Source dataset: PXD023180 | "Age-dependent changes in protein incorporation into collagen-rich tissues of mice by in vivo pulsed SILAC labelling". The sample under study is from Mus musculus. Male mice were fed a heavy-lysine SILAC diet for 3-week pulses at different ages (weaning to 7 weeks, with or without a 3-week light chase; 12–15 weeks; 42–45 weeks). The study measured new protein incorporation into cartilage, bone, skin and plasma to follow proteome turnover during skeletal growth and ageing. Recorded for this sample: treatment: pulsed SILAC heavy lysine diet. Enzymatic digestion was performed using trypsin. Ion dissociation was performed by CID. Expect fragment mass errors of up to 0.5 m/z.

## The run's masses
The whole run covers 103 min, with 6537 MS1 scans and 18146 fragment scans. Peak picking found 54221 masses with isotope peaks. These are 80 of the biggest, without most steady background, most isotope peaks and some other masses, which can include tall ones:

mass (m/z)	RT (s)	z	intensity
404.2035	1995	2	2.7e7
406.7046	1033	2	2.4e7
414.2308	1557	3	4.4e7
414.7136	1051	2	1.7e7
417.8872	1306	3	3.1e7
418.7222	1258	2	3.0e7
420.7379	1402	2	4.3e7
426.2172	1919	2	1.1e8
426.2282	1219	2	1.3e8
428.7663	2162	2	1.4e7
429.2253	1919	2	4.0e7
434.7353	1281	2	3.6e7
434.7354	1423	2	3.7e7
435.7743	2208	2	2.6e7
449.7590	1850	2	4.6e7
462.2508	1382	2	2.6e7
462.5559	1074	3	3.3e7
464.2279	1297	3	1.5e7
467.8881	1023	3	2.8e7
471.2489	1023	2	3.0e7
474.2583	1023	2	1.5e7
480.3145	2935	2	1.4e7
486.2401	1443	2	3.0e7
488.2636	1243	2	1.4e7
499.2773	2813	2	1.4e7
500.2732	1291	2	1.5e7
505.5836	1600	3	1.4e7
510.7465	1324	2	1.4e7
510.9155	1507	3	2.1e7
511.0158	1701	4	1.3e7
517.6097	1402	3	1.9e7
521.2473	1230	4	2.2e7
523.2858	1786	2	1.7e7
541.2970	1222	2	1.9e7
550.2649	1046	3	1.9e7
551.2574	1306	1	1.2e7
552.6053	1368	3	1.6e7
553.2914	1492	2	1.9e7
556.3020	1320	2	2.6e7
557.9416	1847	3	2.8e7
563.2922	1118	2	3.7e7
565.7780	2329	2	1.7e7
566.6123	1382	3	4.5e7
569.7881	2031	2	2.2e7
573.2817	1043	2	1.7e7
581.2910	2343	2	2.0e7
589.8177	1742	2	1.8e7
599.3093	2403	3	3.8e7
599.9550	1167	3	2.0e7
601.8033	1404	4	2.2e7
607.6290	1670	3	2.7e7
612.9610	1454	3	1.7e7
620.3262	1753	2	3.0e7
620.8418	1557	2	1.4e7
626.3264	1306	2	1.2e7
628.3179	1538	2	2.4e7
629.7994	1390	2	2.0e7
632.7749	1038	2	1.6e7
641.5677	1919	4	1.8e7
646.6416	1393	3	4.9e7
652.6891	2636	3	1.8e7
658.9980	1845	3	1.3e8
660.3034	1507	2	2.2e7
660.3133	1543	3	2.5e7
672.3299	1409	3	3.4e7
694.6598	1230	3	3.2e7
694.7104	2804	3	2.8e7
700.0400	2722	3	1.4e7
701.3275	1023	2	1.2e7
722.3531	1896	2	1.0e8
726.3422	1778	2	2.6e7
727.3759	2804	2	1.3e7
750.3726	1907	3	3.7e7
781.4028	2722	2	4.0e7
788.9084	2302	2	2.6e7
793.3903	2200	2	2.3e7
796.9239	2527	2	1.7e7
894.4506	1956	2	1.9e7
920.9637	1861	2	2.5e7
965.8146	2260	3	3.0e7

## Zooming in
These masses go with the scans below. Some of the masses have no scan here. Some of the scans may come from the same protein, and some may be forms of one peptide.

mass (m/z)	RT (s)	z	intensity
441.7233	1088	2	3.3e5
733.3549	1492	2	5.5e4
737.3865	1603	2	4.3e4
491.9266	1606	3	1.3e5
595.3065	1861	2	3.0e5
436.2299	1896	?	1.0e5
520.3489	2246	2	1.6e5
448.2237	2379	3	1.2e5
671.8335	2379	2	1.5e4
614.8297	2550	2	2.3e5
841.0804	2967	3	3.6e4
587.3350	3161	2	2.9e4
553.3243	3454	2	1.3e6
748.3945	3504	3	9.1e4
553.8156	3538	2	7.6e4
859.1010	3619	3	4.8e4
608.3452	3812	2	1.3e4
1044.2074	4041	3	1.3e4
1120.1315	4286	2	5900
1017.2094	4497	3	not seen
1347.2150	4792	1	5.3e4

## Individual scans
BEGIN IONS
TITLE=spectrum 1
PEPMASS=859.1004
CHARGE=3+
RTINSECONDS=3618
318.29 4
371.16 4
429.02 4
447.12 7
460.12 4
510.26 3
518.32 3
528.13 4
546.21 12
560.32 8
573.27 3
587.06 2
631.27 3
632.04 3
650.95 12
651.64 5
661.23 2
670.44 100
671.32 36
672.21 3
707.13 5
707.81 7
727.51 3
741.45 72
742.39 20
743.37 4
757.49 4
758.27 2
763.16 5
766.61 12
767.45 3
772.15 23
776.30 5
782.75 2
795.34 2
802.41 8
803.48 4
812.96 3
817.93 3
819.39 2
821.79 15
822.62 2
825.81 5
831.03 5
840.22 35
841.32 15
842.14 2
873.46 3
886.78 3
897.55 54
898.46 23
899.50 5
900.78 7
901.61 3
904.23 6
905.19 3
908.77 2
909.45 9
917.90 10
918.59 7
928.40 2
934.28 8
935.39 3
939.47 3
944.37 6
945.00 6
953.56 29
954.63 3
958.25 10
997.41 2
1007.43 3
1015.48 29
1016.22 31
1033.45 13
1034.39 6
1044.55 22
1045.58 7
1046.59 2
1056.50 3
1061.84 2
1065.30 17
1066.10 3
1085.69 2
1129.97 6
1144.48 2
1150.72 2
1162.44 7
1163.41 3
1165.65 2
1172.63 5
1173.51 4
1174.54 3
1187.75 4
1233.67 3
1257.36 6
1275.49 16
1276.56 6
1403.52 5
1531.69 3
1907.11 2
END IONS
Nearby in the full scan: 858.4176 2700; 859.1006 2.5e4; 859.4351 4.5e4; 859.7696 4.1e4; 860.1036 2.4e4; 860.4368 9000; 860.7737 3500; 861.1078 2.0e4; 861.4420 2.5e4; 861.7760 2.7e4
Candidates: {"SDDEVDDSAVELKQFGVAPLTIAR": "99%"}
Marked peaks: {"b4": 447.12, "b5": 546.21, "y5": 573.27, "y12²⁺": 650.95, "b6": 661.23, "y6": 670.44, "y6+i": 671.32, "y7": 741.45, "y7+i": 742.39, "b14²⁺": 766.61, "y14²⁺": 772.15, "b7": 776.30, "y15²⁺": 821.79, "b15²⁺": 840.22, "y9": 897.55, "y9+i": 898.46, "b17²⁺": 917.90, "b9": 934.28, "b9+i": 935.39, "b18²⁺": 953.56, "y18²⁺": 958.25, "y19²⁺": 1015.48, "b10": 1033.45, "b10+i": 1034.39, "y10": 1044.55, "y10+i": 1045.58, "y20²⁺": 1065.30, "b11-H2O": 1144.48, "b11": 1162.44, "b11+i": 1163.41, "b22²⁺": 1165.65, "y11": 1172.63, "y11+i": 1173.51, "b12": 1275.49, "b12+i": 1276.56, "b13": 1403.52, "b14": 1531.69}

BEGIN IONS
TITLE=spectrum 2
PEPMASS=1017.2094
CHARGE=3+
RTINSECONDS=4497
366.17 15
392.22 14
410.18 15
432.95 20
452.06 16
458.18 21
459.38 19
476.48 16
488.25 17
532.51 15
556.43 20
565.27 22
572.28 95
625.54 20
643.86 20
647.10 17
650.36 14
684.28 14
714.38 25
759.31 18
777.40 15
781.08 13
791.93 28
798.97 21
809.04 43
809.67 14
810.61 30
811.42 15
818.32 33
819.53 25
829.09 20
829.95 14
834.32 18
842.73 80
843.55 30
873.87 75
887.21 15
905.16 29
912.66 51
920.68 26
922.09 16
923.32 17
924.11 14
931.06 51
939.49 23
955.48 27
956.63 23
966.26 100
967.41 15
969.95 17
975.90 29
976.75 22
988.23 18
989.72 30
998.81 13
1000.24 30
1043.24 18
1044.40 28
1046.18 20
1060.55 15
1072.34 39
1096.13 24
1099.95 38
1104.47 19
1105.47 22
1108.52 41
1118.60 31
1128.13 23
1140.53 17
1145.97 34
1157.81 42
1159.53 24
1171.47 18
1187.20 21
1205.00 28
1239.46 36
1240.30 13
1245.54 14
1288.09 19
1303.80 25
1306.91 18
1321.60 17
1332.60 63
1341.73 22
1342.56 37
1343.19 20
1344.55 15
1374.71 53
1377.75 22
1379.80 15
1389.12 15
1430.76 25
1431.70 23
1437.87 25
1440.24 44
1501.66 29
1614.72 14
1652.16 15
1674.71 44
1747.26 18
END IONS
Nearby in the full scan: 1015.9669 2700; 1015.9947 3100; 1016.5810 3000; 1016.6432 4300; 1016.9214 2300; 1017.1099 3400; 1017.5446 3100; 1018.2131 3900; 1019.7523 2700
Candidates: {"EHVPQ(deam)LLLLLM(ox)AGPSEDAYLQAANALVR": "30%", "EHVP(ox)Q(deam)LLLLLMAGPSEDAYLQAANALVR": "25%", "EHVPQLLLLLM(ox)AGPSEDAYLQAANALVR selected as M+1": "5%", "EHVPQ(deam)LLLLLMAGP(ox)SEDAYLQAANALVR": "5%"}
Marked peaks (first sequence): {"b3": 366.17, "y4": 458.18, "y5": 572.28, "y7": 714.38, "b15²⁺": 809.04, "b7": 818.32, "y17²⁺ or b16²⁺": 873.87, "b17-H2O²⁺": 922.09, "b17²⁺": 931.06, "y9": 955.48, "b18²⁺": 966.26, "b9": 1044.40, "b20²⁺": 1104.47, "y10": 1118.60, "b10-NH3": 1140.53, "b10": 1157.81, "b23²⁺": 1239.46, "b25²⁺": 1332.60, "y25²⁺": 1342.56, "b26-H2O²⁺": 1379.80, "b26²⁺": 1389.12, "y16": 1674.71}

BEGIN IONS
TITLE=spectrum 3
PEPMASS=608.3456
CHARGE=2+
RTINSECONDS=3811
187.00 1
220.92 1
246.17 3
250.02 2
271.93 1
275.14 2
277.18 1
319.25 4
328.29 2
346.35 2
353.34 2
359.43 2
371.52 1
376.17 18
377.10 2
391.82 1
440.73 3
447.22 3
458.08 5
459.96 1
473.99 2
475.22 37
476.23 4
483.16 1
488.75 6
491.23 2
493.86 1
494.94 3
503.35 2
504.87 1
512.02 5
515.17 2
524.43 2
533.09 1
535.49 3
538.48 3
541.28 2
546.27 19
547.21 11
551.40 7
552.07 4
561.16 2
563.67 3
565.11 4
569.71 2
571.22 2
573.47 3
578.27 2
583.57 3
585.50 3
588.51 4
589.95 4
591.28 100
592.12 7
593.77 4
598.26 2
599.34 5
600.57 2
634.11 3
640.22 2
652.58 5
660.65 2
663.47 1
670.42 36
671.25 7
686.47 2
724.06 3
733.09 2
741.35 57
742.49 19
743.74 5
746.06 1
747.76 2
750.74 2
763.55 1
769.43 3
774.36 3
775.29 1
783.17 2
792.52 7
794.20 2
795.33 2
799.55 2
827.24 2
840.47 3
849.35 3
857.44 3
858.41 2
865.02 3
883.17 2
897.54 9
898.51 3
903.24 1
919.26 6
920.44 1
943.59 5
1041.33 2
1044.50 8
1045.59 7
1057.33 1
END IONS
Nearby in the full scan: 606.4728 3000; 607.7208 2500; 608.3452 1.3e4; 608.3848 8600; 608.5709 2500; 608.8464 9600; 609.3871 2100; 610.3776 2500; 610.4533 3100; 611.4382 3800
Against scan 1, this peptide measures about 1359.60 Da lighter. Recurring here: scan 1's y6, y7 and y9.
Candidates: {"(carb)-QFGVAPLTIAR": "90%"}
Marked peaks: {"y2": 246.17, "b2": 319.25, "b3": 376.17, "b3+i": 377.10, "a4": 447.22, "b4": 475.22, "b4+i": 476.23, "b5": 546.27, "precursor-H2O²⁺": 599.34, "y6": 670.42, "y6+i": 671.25, "y7": 741.35, "y7+i": 742.49, "b8": 857.44, "b8+i": 858.41, "y9": 897.54, "y9+i": 898.51}

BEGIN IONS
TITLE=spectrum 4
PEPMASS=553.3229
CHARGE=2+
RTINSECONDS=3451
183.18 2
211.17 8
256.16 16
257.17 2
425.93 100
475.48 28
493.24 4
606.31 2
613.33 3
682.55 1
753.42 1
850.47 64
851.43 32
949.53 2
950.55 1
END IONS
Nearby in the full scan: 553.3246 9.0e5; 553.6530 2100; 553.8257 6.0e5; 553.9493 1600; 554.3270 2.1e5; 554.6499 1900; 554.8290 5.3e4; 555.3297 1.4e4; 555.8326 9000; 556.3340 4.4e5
Candidates: {"GVVPFIFQAK": "99%"}
Marked peaks: {"b3": 256.16, "y7²⁺": 425.93, "y8²⁺": 475.48, "y4": 493.24, "y5": 606.31, "b6": 613.33, "y6": 753.42, "y7": 850.47, "y7+i": 851.43, "y8": 949.53, "y8+i": 950.55}

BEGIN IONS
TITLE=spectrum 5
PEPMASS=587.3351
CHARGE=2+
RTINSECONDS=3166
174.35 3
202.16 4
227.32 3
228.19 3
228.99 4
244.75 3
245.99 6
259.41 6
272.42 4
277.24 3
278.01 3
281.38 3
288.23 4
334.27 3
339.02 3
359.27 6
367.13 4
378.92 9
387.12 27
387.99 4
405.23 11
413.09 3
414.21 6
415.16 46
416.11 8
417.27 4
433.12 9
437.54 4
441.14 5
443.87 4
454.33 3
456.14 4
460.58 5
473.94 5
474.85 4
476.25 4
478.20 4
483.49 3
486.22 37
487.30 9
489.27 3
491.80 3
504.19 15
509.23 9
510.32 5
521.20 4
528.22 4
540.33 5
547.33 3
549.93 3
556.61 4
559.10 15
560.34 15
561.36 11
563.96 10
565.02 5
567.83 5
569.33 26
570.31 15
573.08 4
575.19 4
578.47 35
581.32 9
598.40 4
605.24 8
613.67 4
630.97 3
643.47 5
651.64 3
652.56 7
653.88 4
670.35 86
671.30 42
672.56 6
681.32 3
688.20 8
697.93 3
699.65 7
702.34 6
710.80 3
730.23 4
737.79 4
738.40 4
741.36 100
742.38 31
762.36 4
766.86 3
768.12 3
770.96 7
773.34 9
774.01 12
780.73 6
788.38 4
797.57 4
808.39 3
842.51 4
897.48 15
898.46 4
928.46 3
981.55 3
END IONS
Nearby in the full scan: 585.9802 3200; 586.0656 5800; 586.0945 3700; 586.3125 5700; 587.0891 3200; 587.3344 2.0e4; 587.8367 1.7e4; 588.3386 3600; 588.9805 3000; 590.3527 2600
Relative to scan 3, this peptide measures about 42.02 Da lighter. The peaks in common include that scan's y6, y7 and y9. Shifted by that mass: scan 3's b4 to 433.12, b5 to 504.19.
Candidates: {"Q(deam)FGVAPLTIAR": "99%"}
Marked peaks: {"y3": 359.27, "a4": 405.23, "b4-H2O": 415.16, "b4": 433.12, "b5-H2O": 486.22, "b5-H2O+i": 487.30, "b5": 504.19, "precursor-H2O²⁺": 578.47, "y6": 670.35, "y6+i": 671.30, "y7": 741.36, "y7+i": 742.38, "y9": 897.48, "y9+i": 898.46, "b9": 928.46, "b10-H2O": 981.55}

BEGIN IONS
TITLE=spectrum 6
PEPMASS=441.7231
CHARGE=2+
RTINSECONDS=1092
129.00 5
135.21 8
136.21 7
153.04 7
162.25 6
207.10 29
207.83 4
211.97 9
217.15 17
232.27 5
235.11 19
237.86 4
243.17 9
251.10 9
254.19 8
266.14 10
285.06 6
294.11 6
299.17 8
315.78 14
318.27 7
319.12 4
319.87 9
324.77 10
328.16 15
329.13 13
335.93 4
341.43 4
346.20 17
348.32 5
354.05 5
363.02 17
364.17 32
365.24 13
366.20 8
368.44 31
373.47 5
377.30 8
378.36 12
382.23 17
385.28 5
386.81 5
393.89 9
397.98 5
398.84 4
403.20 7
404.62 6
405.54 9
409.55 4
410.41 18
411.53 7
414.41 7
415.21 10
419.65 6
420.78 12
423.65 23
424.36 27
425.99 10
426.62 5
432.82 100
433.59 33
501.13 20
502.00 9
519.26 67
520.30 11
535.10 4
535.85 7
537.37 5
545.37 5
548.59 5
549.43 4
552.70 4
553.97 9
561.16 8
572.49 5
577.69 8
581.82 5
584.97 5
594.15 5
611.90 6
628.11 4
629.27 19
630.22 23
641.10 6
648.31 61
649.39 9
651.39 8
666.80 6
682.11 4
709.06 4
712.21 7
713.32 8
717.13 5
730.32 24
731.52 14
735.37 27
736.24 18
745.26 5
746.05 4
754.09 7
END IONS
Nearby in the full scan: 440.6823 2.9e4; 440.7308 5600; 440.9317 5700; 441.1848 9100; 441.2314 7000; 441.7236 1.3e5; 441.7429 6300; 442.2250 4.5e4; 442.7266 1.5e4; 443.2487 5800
Candidates: {"FSEHQTK(+6)": "99%"}
Marked peaks: {"y1": 153.04, "a2": 207.10, "b2-H2O": 217.15, "b2": 235.11, "y2": 254.19, "y5²⁺": 324.77, "b3-H2O": 346.20, "b3": 364.17, "y6²⁺": 368.44, "y3": 382.23, "precursor-H2O²⁺": 432.82, "b4": 501.13, "b4+i": 502.00, "y4": 519.26, "y4+i": 520.30, "b5": 629.27, "y5": 648.31, "y5+i": 649.39, "b6-NH3": 713.32, "b6": 730.32, "y6": 735.37}

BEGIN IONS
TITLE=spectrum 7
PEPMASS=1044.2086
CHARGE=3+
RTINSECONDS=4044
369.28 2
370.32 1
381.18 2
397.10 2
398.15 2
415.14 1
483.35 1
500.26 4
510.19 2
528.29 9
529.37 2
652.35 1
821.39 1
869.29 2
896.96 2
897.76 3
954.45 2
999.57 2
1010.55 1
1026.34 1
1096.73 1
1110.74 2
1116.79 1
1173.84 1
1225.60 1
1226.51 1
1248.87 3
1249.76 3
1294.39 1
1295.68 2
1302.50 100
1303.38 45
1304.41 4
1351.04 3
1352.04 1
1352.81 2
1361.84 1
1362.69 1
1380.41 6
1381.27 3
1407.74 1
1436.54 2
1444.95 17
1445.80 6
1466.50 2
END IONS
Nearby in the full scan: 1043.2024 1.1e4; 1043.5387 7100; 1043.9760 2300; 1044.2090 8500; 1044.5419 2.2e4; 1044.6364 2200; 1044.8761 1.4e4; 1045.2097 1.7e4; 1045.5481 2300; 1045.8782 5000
Candidates: {"IEEGVPQFLVLISSGK(+6)SDDEVDDSAVELK(+6)": "90%"}
Marked peaks: {"a5": 500.26, "b5-H2O": 510.19, "b5": 528.29, "b5+i": 529.37, "y24²⁺": 1302.50, "y26²⁺": 1380.41, "y27²⁺": 1444.95}

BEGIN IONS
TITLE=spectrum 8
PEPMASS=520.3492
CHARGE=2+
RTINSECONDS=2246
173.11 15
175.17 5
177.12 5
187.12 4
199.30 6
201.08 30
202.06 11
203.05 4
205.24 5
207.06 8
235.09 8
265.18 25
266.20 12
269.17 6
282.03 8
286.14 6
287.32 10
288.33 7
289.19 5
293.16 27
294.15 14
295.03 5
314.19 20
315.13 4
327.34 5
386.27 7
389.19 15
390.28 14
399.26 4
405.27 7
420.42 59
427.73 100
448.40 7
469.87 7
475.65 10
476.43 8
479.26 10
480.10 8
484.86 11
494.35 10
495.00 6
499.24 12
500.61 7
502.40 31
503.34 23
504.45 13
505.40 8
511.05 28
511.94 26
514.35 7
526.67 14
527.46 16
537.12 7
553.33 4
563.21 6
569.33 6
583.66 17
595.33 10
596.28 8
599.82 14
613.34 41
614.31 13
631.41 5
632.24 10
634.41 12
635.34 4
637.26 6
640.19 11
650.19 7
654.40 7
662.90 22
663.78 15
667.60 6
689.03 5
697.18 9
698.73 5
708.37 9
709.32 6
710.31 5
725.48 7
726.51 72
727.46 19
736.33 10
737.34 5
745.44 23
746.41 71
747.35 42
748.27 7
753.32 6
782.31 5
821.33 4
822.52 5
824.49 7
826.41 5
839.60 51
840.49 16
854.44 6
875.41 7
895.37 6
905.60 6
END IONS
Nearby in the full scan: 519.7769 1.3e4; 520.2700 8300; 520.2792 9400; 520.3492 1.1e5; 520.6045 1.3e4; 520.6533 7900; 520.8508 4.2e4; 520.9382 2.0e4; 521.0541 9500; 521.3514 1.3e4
Candidates: {"AEILNLVK(+6)K(+6)": "99%"}
Marked peaks: {"a2": 173.11, "b2": 201.08, "a3": 286.14, "y2": 287.32, "b3": 314.19, "y3": 386.27, "a4": 399.26, "y7²⁺": 420.42, "y8²⁺": 484.86, "y5": 613.34, "y5+i": 614.31, "b6-NH3": 637.26, "b6": 654.40, "a7": 725.48, "y6": 726.51, "y6+i": 727.46, "b7-NH3": 736.33, "b7-NH3+i": 737.34, "y7": 839.60, "y7+i": 840.49}

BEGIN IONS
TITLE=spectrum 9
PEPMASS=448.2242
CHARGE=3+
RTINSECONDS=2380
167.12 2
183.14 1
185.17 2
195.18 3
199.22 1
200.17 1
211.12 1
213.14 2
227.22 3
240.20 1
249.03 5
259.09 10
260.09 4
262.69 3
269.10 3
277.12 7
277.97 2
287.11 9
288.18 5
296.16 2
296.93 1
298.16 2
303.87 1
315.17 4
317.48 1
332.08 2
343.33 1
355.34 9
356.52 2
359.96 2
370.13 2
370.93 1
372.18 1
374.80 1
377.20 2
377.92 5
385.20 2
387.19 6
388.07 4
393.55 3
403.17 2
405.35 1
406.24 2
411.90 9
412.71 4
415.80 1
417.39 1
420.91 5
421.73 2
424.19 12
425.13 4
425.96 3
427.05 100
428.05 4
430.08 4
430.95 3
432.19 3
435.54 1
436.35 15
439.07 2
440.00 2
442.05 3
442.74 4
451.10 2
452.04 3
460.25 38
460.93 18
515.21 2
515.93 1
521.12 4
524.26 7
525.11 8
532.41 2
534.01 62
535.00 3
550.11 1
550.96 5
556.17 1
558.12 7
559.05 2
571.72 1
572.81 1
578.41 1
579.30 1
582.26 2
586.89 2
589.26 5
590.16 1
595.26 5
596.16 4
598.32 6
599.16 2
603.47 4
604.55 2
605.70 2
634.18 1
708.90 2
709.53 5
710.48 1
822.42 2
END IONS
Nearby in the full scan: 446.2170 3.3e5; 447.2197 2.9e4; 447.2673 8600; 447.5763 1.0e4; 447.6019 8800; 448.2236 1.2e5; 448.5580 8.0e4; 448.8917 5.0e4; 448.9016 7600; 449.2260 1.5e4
Candidates: {"M(ox)EFPLNAHFSK(+6)": "99%"}
Marked peaks: {"b2-H2O": 259.09, "b2": 277.12, "y6²⁺": 355.34, "y3": 387.19, "y7²⁺": 411.90, "b3": 424.19, "b3+i": 425.13, "y8²⁺": 460.25, "b4": 521.12, "y4": 524.26, "y9-H2O²⁺ or y9-NH3²⁺": 525.11, "y9²⁺": 534.01, "y5": 595.26, "y10²⁺": 598.32}

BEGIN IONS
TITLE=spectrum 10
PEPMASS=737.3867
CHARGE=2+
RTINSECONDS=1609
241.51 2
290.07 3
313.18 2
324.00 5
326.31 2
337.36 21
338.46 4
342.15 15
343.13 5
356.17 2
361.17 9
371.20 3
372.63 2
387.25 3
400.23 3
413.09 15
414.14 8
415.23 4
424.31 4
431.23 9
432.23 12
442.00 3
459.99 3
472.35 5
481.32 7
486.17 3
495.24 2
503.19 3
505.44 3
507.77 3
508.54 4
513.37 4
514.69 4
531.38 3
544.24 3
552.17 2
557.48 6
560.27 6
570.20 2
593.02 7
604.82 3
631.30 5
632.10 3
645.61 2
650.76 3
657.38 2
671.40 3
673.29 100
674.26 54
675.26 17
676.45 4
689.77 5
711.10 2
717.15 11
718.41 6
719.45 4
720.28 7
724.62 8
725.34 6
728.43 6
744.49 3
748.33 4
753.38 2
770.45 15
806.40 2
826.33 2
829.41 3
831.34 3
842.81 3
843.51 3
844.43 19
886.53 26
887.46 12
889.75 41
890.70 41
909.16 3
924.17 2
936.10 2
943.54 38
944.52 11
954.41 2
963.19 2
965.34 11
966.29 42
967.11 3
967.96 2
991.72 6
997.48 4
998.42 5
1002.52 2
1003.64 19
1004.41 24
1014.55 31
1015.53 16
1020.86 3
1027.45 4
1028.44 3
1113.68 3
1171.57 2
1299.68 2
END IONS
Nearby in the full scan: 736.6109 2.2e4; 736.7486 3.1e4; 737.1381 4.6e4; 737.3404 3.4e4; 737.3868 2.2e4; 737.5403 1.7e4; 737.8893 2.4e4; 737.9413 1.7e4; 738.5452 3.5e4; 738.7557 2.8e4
Candidates: {"SSDAVAGPASSLKQR": "99%"}
Marked peaks: {"b3": 290.07, "b4": 361.17, "y3": 431.23, "a5": 432.23, "a6": 503.19, "b6": 531.38, "a7": 560.27, "b7-H2O": 570.20, "y5": 631.30, "y6": 718.41, "b10": 843.51, "y8": 886.53, "y8+i": 887.46, "y9": 943.54, "y9+i": 944.52, "y10": 1014.55, "y10+i": 1015.53, "y11": 1113.68, "b13": 1171.57}

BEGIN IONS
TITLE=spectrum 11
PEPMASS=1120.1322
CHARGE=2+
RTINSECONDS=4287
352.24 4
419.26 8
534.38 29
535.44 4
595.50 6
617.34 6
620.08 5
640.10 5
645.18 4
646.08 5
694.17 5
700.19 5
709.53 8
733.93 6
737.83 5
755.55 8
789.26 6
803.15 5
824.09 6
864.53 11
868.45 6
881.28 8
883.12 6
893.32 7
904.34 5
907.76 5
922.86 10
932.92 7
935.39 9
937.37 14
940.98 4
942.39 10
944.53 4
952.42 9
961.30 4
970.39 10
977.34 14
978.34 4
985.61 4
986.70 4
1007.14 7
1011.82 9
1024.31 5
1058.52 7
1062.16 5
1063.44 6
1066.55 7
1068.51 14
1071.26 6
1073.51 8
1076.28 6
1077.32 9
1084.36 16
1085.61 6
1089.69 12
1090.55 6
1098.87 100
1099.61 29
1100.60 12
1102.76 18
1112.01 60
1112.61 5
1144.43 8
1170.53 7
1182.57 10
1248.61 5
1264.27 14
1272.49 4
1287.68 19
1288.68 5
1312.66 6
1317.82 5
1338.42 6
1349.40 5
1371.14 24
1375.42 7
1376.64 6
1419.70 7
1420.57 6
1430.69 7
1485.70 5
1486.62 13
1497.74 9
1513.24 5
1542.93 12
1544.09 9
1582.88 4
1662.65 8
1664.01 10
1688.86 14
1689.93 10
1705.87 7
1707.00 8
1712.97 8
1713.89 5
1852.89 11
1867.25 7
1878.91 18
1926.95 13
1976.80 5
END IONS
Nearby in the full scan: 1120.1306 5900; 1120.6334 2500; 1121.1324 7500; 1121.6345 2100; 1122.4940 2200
Candidates: {"(carb)-RLTLLGGPTPNTGAALEFVLR": "80%"}
Marked peaks: {"y4": 534.38, "y4+i": 535.44, "b9-NH3": 935.39, "b9": 952.42, "y10-H2O": 1058.52, "precursor-NH3²⁺": 1112.01, "y12": 1287.68, "y12+i": 1288.68, "y14": 1485.70, "y15": 1542.93, "y15+i": 1544.09, "y16-NH3": 1582.88, "b17-NH3": 1688.86, "b17-NH3+i": 1689.93, "b17": 1705.87, "b17+i": 1707.00, "y17": 1712.97, "y17+i": 1713.89, "b18": 1852.89, "y19": 1926.95}

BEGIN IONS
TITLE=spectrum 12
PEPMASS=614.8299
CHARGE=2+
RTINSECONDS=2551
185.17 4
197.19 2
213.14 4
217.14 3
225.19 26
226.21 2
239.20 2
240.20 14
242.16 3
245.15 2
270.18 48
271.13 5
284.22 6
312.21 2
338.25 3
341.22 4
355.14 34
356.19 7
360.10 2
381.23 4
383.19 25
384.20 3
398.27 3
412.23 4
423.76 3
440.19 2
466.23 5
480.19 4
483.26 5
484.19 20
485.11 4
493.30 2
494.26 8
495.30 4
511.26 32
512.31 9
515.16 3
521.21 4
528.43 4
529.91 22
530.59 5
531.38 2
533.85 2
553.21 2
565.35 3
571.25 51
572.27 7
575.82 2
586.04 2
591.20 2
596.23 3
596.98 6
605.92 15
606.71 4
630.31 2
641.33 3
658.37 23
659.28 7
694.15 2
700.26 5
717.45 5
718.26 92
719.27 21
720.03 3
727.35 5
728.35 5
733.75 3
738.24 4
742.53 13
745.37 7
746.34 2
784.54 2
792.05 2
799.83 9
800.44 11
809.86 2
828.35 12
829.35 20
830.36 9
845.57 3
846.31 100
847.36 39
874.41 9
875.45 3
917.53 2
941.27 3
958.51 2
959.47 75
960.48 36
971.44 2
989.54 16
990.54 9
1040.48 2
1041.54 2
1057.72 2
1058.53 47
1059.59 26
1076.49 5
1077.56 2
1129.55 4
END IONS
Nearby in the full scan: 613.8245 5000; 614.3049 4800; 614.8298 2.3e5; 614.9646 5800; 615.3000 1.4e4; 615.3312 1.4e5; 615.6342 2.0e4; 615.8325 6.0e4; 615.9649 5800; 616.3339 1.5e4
Candidates: {"VAVIQFSEDSK(+6)": "99%"}
Marked peaks: {"y2": 240.20, "a3": 242.16, "b3": 270.18, "y3": 355.14, "y3+i": 356.19, "b4": 383.19, "b4+i": 384.20, "y4-H2O": 466.23, "y8²⁺": 480.19, "a5": 483.26, "y4": 484.19, "y4+i": 485.11, "b5-H2O": 493.30, "b5-NH3": 494.26, "b5": 511.26, "b5+i": 512.31, "y9²⁺": 529.91, "y5-H2O": 553.21, "y5": 571.25, "y5+i": 572.27, "precursor-H2O²⁺": 605.92, "b6-NH3": 641.33, "b6": 658.37, "b6+i": 659.28, "y6-H2O": 700.26, "y6": 718.26, "y6+i": 719.27, "b7-H2O": 727.35, "b7-NH3": 728.35, "b7": 745.37, "b7+i": 746.34, "y7-H2O": 828.35, "y7-NH3": 829.35, "y7-NH3+i": 830.36, "y7": 846.31, "y7+i": 847.36, "b8": 874.41, "b8+i": 875.45, "y8": 959.47, "y8+i": 960.48, "b9-H2O": 971.44, "b9": 989.54, "b9+i": 990.54, "y9-H2O": 1040.48, "y9": 1058.53, "y9+i": 1059.59, "b10": 1076.49, "b10+i": 1077.56, "y10": 1129.55}

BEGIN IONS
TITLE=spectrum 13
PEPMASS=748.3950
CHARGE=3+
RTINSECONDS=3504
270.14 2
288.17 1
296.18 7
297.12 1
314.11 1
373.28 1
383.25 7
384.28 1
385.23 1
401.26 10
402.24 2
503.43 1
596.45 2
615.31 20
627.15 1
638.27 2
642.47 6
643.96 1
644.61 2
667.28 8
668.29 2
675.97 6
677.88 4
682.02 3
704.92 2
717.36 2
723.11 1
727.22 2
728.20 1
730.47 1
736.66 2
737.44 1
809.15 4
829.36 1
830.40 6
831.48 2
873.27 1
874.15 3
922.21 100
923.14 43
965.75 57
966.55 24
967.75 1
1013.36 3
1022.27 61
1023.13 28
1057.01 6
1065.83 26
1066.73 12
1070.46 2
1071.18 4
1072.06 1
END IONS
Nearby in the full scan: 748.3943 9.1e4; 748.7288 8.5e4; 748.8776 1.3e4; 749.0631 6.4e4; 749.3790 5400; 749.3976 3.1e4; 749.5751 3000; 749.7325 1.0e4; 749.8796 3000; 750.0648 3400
Candidates: {"ISLSPEYVYSVSTFRELPR": "99%"}
Marked peaks: {"b3-H2O": 296.18, "b4-H2O": 383.25, "b4-H2O+i": 384.28, "b4": 401.26, "b4+i": 402.24, "y15³⁺": 615.31, "y11²⁺": 677.88, "y17³⁺": 682.02, "y13²⁺": 809.15, "y15²⁺": 922.21, "y16²⁺": 965.75, "y17²⁺": 1022.27, "y18²⁺": 1065.83}

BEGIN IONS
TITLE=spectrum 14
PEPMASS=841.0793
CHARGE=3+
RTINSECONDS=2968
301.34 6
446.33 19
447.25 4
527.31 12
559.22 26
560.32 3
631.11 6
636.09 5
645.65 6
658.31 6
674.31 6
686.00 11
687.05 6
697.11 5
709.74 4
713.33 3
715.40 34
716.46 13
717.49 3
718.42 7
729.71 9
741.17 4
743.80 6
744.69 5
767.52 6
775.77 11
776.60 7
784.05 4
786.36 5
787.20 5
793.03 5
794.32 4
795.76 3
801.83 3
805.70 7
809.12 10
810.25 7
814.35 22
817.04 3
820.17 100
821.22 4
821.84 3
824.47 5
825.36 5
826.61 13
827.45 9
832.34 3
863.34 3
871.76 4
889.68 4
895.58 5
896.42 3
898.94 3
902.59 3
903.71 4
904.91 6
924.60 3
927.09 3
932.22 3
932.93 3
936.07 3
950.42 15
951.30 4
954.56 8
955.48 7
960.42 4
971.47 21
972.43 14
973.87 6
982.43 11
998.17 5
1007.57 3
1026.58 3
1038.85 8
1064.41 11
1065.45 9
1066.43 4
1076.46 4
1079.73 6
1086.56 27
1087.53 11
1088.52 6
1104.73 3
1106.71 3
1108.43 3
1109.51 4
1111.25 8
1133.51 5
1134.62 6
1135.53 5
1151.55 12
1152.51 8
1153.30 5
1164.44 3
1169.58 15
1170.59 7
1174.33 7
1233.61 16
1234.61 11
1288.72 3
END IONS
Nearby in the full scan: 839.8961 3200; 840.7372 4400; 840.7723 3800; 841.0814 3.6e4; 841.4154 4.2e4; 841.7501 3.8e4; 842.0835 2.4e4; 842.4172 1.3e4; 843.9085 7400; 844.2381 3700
Candidates: {"(carb)-TRPEFYLNSHM(ox)DQQGVISAIR": "80%"}
Marked peaks: {"y4": 446.33, "y4+i": 447.25, "b4": 527.31, "y5": 559.22, "y5+i": 560.32, "y6": 658.31, "b5": 674.31, "y12²⁺": 686.00, "y7": 715.40, "y7+i": 716.46, "y13²⁺": 729.71, "b12²⁺": 775.77, "y14²⁺": 786.36, "b7": 950.42, "b7+i": 951.30, "y9-NH3": 954.56, "y9": 971.47, "y9+i": 972.43, "b16²⁺": 982.43, "b17²⁺": 1038.85, "b8": 1064.41, "b8+i": 1065.45, "y10": 1086.56, "y10+i": 1087.53, "y19²⁺": 1111.25, "b9-H2O": 1133.51, "b9": 1151.55, "b9+i": 1152.51, "y11": 1233.61, "y11+i": 1234.61}

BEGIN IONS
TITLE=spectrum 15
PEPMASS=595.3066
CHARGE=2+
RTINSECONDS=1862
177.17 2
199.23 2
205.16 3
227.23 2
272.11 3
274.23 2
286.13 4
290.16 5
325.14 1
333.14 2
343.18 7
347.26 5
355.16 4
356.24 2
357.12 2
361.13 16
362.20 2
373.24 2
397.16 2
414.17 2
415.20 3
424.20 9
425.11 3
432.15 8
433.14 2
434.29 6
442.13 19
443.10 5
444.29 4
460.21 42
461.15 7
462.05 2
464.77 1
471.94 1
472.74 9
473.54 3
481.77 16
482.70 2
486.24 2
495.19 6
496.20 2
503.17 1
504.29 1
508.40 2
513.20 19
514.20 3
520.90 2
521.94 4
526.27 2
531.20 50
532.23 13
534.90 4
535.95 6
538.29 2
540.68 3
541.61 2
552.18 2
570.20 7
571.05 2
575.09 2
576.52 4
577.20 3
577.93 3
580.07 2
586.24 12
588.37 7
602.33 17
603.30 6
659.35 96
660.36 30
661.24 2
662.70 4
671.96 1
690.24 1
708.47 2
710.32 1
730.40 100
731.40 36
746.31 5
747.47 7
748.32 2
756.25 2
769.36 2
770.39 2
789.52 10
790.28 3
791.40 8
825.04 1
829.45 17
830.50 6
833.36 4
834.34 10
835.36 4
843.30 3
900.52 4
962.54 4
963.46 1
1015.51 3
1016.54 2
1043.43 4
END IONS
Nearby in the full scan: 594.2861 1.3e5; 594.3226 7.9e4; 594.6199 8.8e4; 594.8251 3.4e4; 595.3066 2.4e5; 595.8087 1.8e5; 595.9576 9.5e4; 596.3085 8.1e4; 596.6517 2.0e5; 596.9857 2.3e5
Against scan 10, the neutral mass is about 284.16 Da lighter. Recurring here: that scan's b3, b4, b6 and b10. Shifted by that mass: scan 10's y5 to 347.26 (y3 here), y6 to 434.29 (y4 here), y8 to 602.33 (y6 here), y9 to 659.35 (y7 here), y10 to 730.40 (y8 here).
Candidates: {"SSDAVAGPASSLK": "99%"}
Marked peaks: {"b3-H2O": 272.11, "b3": 290.16, "b4-H2O": 343.18, "y3": 347.26, "b4": 361.13, "b4+i": 362.20, "a5": 432.15, "y4": 434.29, "b5-H2O": 442.13, "b5-H2O+i": 443.10, "b5": 460.21, "b5+i": 461.15, "b6-H2O": 513.20, "b6-H2O+i": 514.20, "b6": 531.20, "b6+i": 532.23, "b7-H2O": 570.20, "b7-H2O+i": 571.05, "precursor-H2O²⁺": 586.24, "b7": 588.37, "y6": 602.33, "y6+i": 603.30, "y7": 659.35, "y7+i": 660.36, "y8": 730.40, "y8+i": 731.40, "y9": 829.45, "y9+i": 830.50, "b10": 843.30, "y10": 900.52, "b12": 1043.43}

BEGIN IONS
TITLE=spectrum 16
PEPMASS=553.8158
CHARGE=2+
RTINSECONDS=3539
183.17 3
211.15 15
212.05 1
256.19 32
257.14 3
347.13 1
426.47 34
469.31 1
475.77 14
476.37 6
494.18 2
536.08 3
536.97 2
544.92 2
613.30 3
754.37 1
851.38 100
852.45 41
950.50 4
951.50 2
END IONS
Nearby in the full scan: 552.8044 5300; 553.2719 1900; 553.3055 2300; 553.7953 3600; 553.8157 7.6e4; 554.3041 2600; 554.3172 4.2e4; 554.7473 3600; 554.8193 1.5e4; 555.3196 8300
Against scan 4, this peptide measures about 0.99 Da heavier. Shared peaks include that scan's b3, b6 and y8²⁺.
Candidates: {"GVVPFIFQ(deam)AK": "95%"}
Marked peaks: {"b3": 256.19, "y3": 347.13, "y7²⁺": 426.47, "y8²⁺": 475.77, "y4": 494.18, "precursor-H2O²⁺": 544.92, "b6": 613.30, "y6": 754.37, "y7": 851.38, "y7+i": 852.45, "y8": 950.50, "y8+i": 951.50}

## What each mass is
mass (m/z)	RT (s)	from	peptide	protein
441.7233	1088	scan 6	FSEHQTK(+6)	Col6a3
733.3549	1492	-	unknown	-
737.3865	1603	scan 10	SSDAVAGPASSLKQR	Col6a3
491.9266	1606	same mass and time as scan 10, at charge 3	SSDAVAGPASSLKQR	Col6a3
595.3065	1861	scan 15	SSDAVAGPASSLK	Col6a3
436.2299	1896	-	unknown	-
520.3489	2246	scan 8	AEILNLVK(+6)K(+6)	Col6a3
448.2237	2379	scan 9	M(ox)EFPLNAHFSK(+6)	Col6a3
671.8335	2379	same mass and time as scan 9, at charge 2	M(ox)EFPLNAHFSK(+6)	Col6a3
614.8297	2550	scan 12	VAVIQFSEDSK(+6)	Col6a3
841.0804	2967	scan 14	(carb)-TRPEFYLNSHM(ox)DQQGVISAIR (uncertain)	Col6a3, if the peptide is right
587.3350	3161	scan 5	Q(deam)FGVAPLTIAR	Col6a3
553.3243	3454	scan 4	GVVPFIFQAK	Col6a3
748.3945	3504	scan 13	ISLSPEYVYSVSTFRELPR	Col6a3
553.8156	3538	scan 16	GVVPFIFQ(deam)AK	Col6a3
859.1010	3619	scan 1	SDDEVDDSAVELKQFGVAPLTIAR	Col6a3
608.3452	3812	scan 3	(carb)-QFGVAPLTIAR	Col6a3
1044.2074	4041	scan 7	IEEGVPQFLVLISSGK(+6)SDDEVDDSAVELK(+6)	Col6a3
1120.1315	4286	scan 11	(carb)-RLTLLGGPTPNTGAALEFVLR (uncertain)	Col6a3, if the peptide is right
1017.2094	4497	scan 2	EHVPQ(deam)LLLLLM(ox)AGPSEDAYLQAANALVR (only a guess)	Col6a3, if the peptide is right
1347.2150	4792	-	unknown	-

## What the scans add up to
- Scans 1, 3, 4, 5, 6, 7, 8, 9, 10, 12, 13, 15 and 16: 11 peptides of Collagen alpha-3(VI) chain (Col6a3, E9PWQ3). These scans cover residues 889-904, 951-975, 1268-1289, 1329-1368 and 1378-1396 of its 3284 residues. Scans 2, 11 and 14 may belong here too.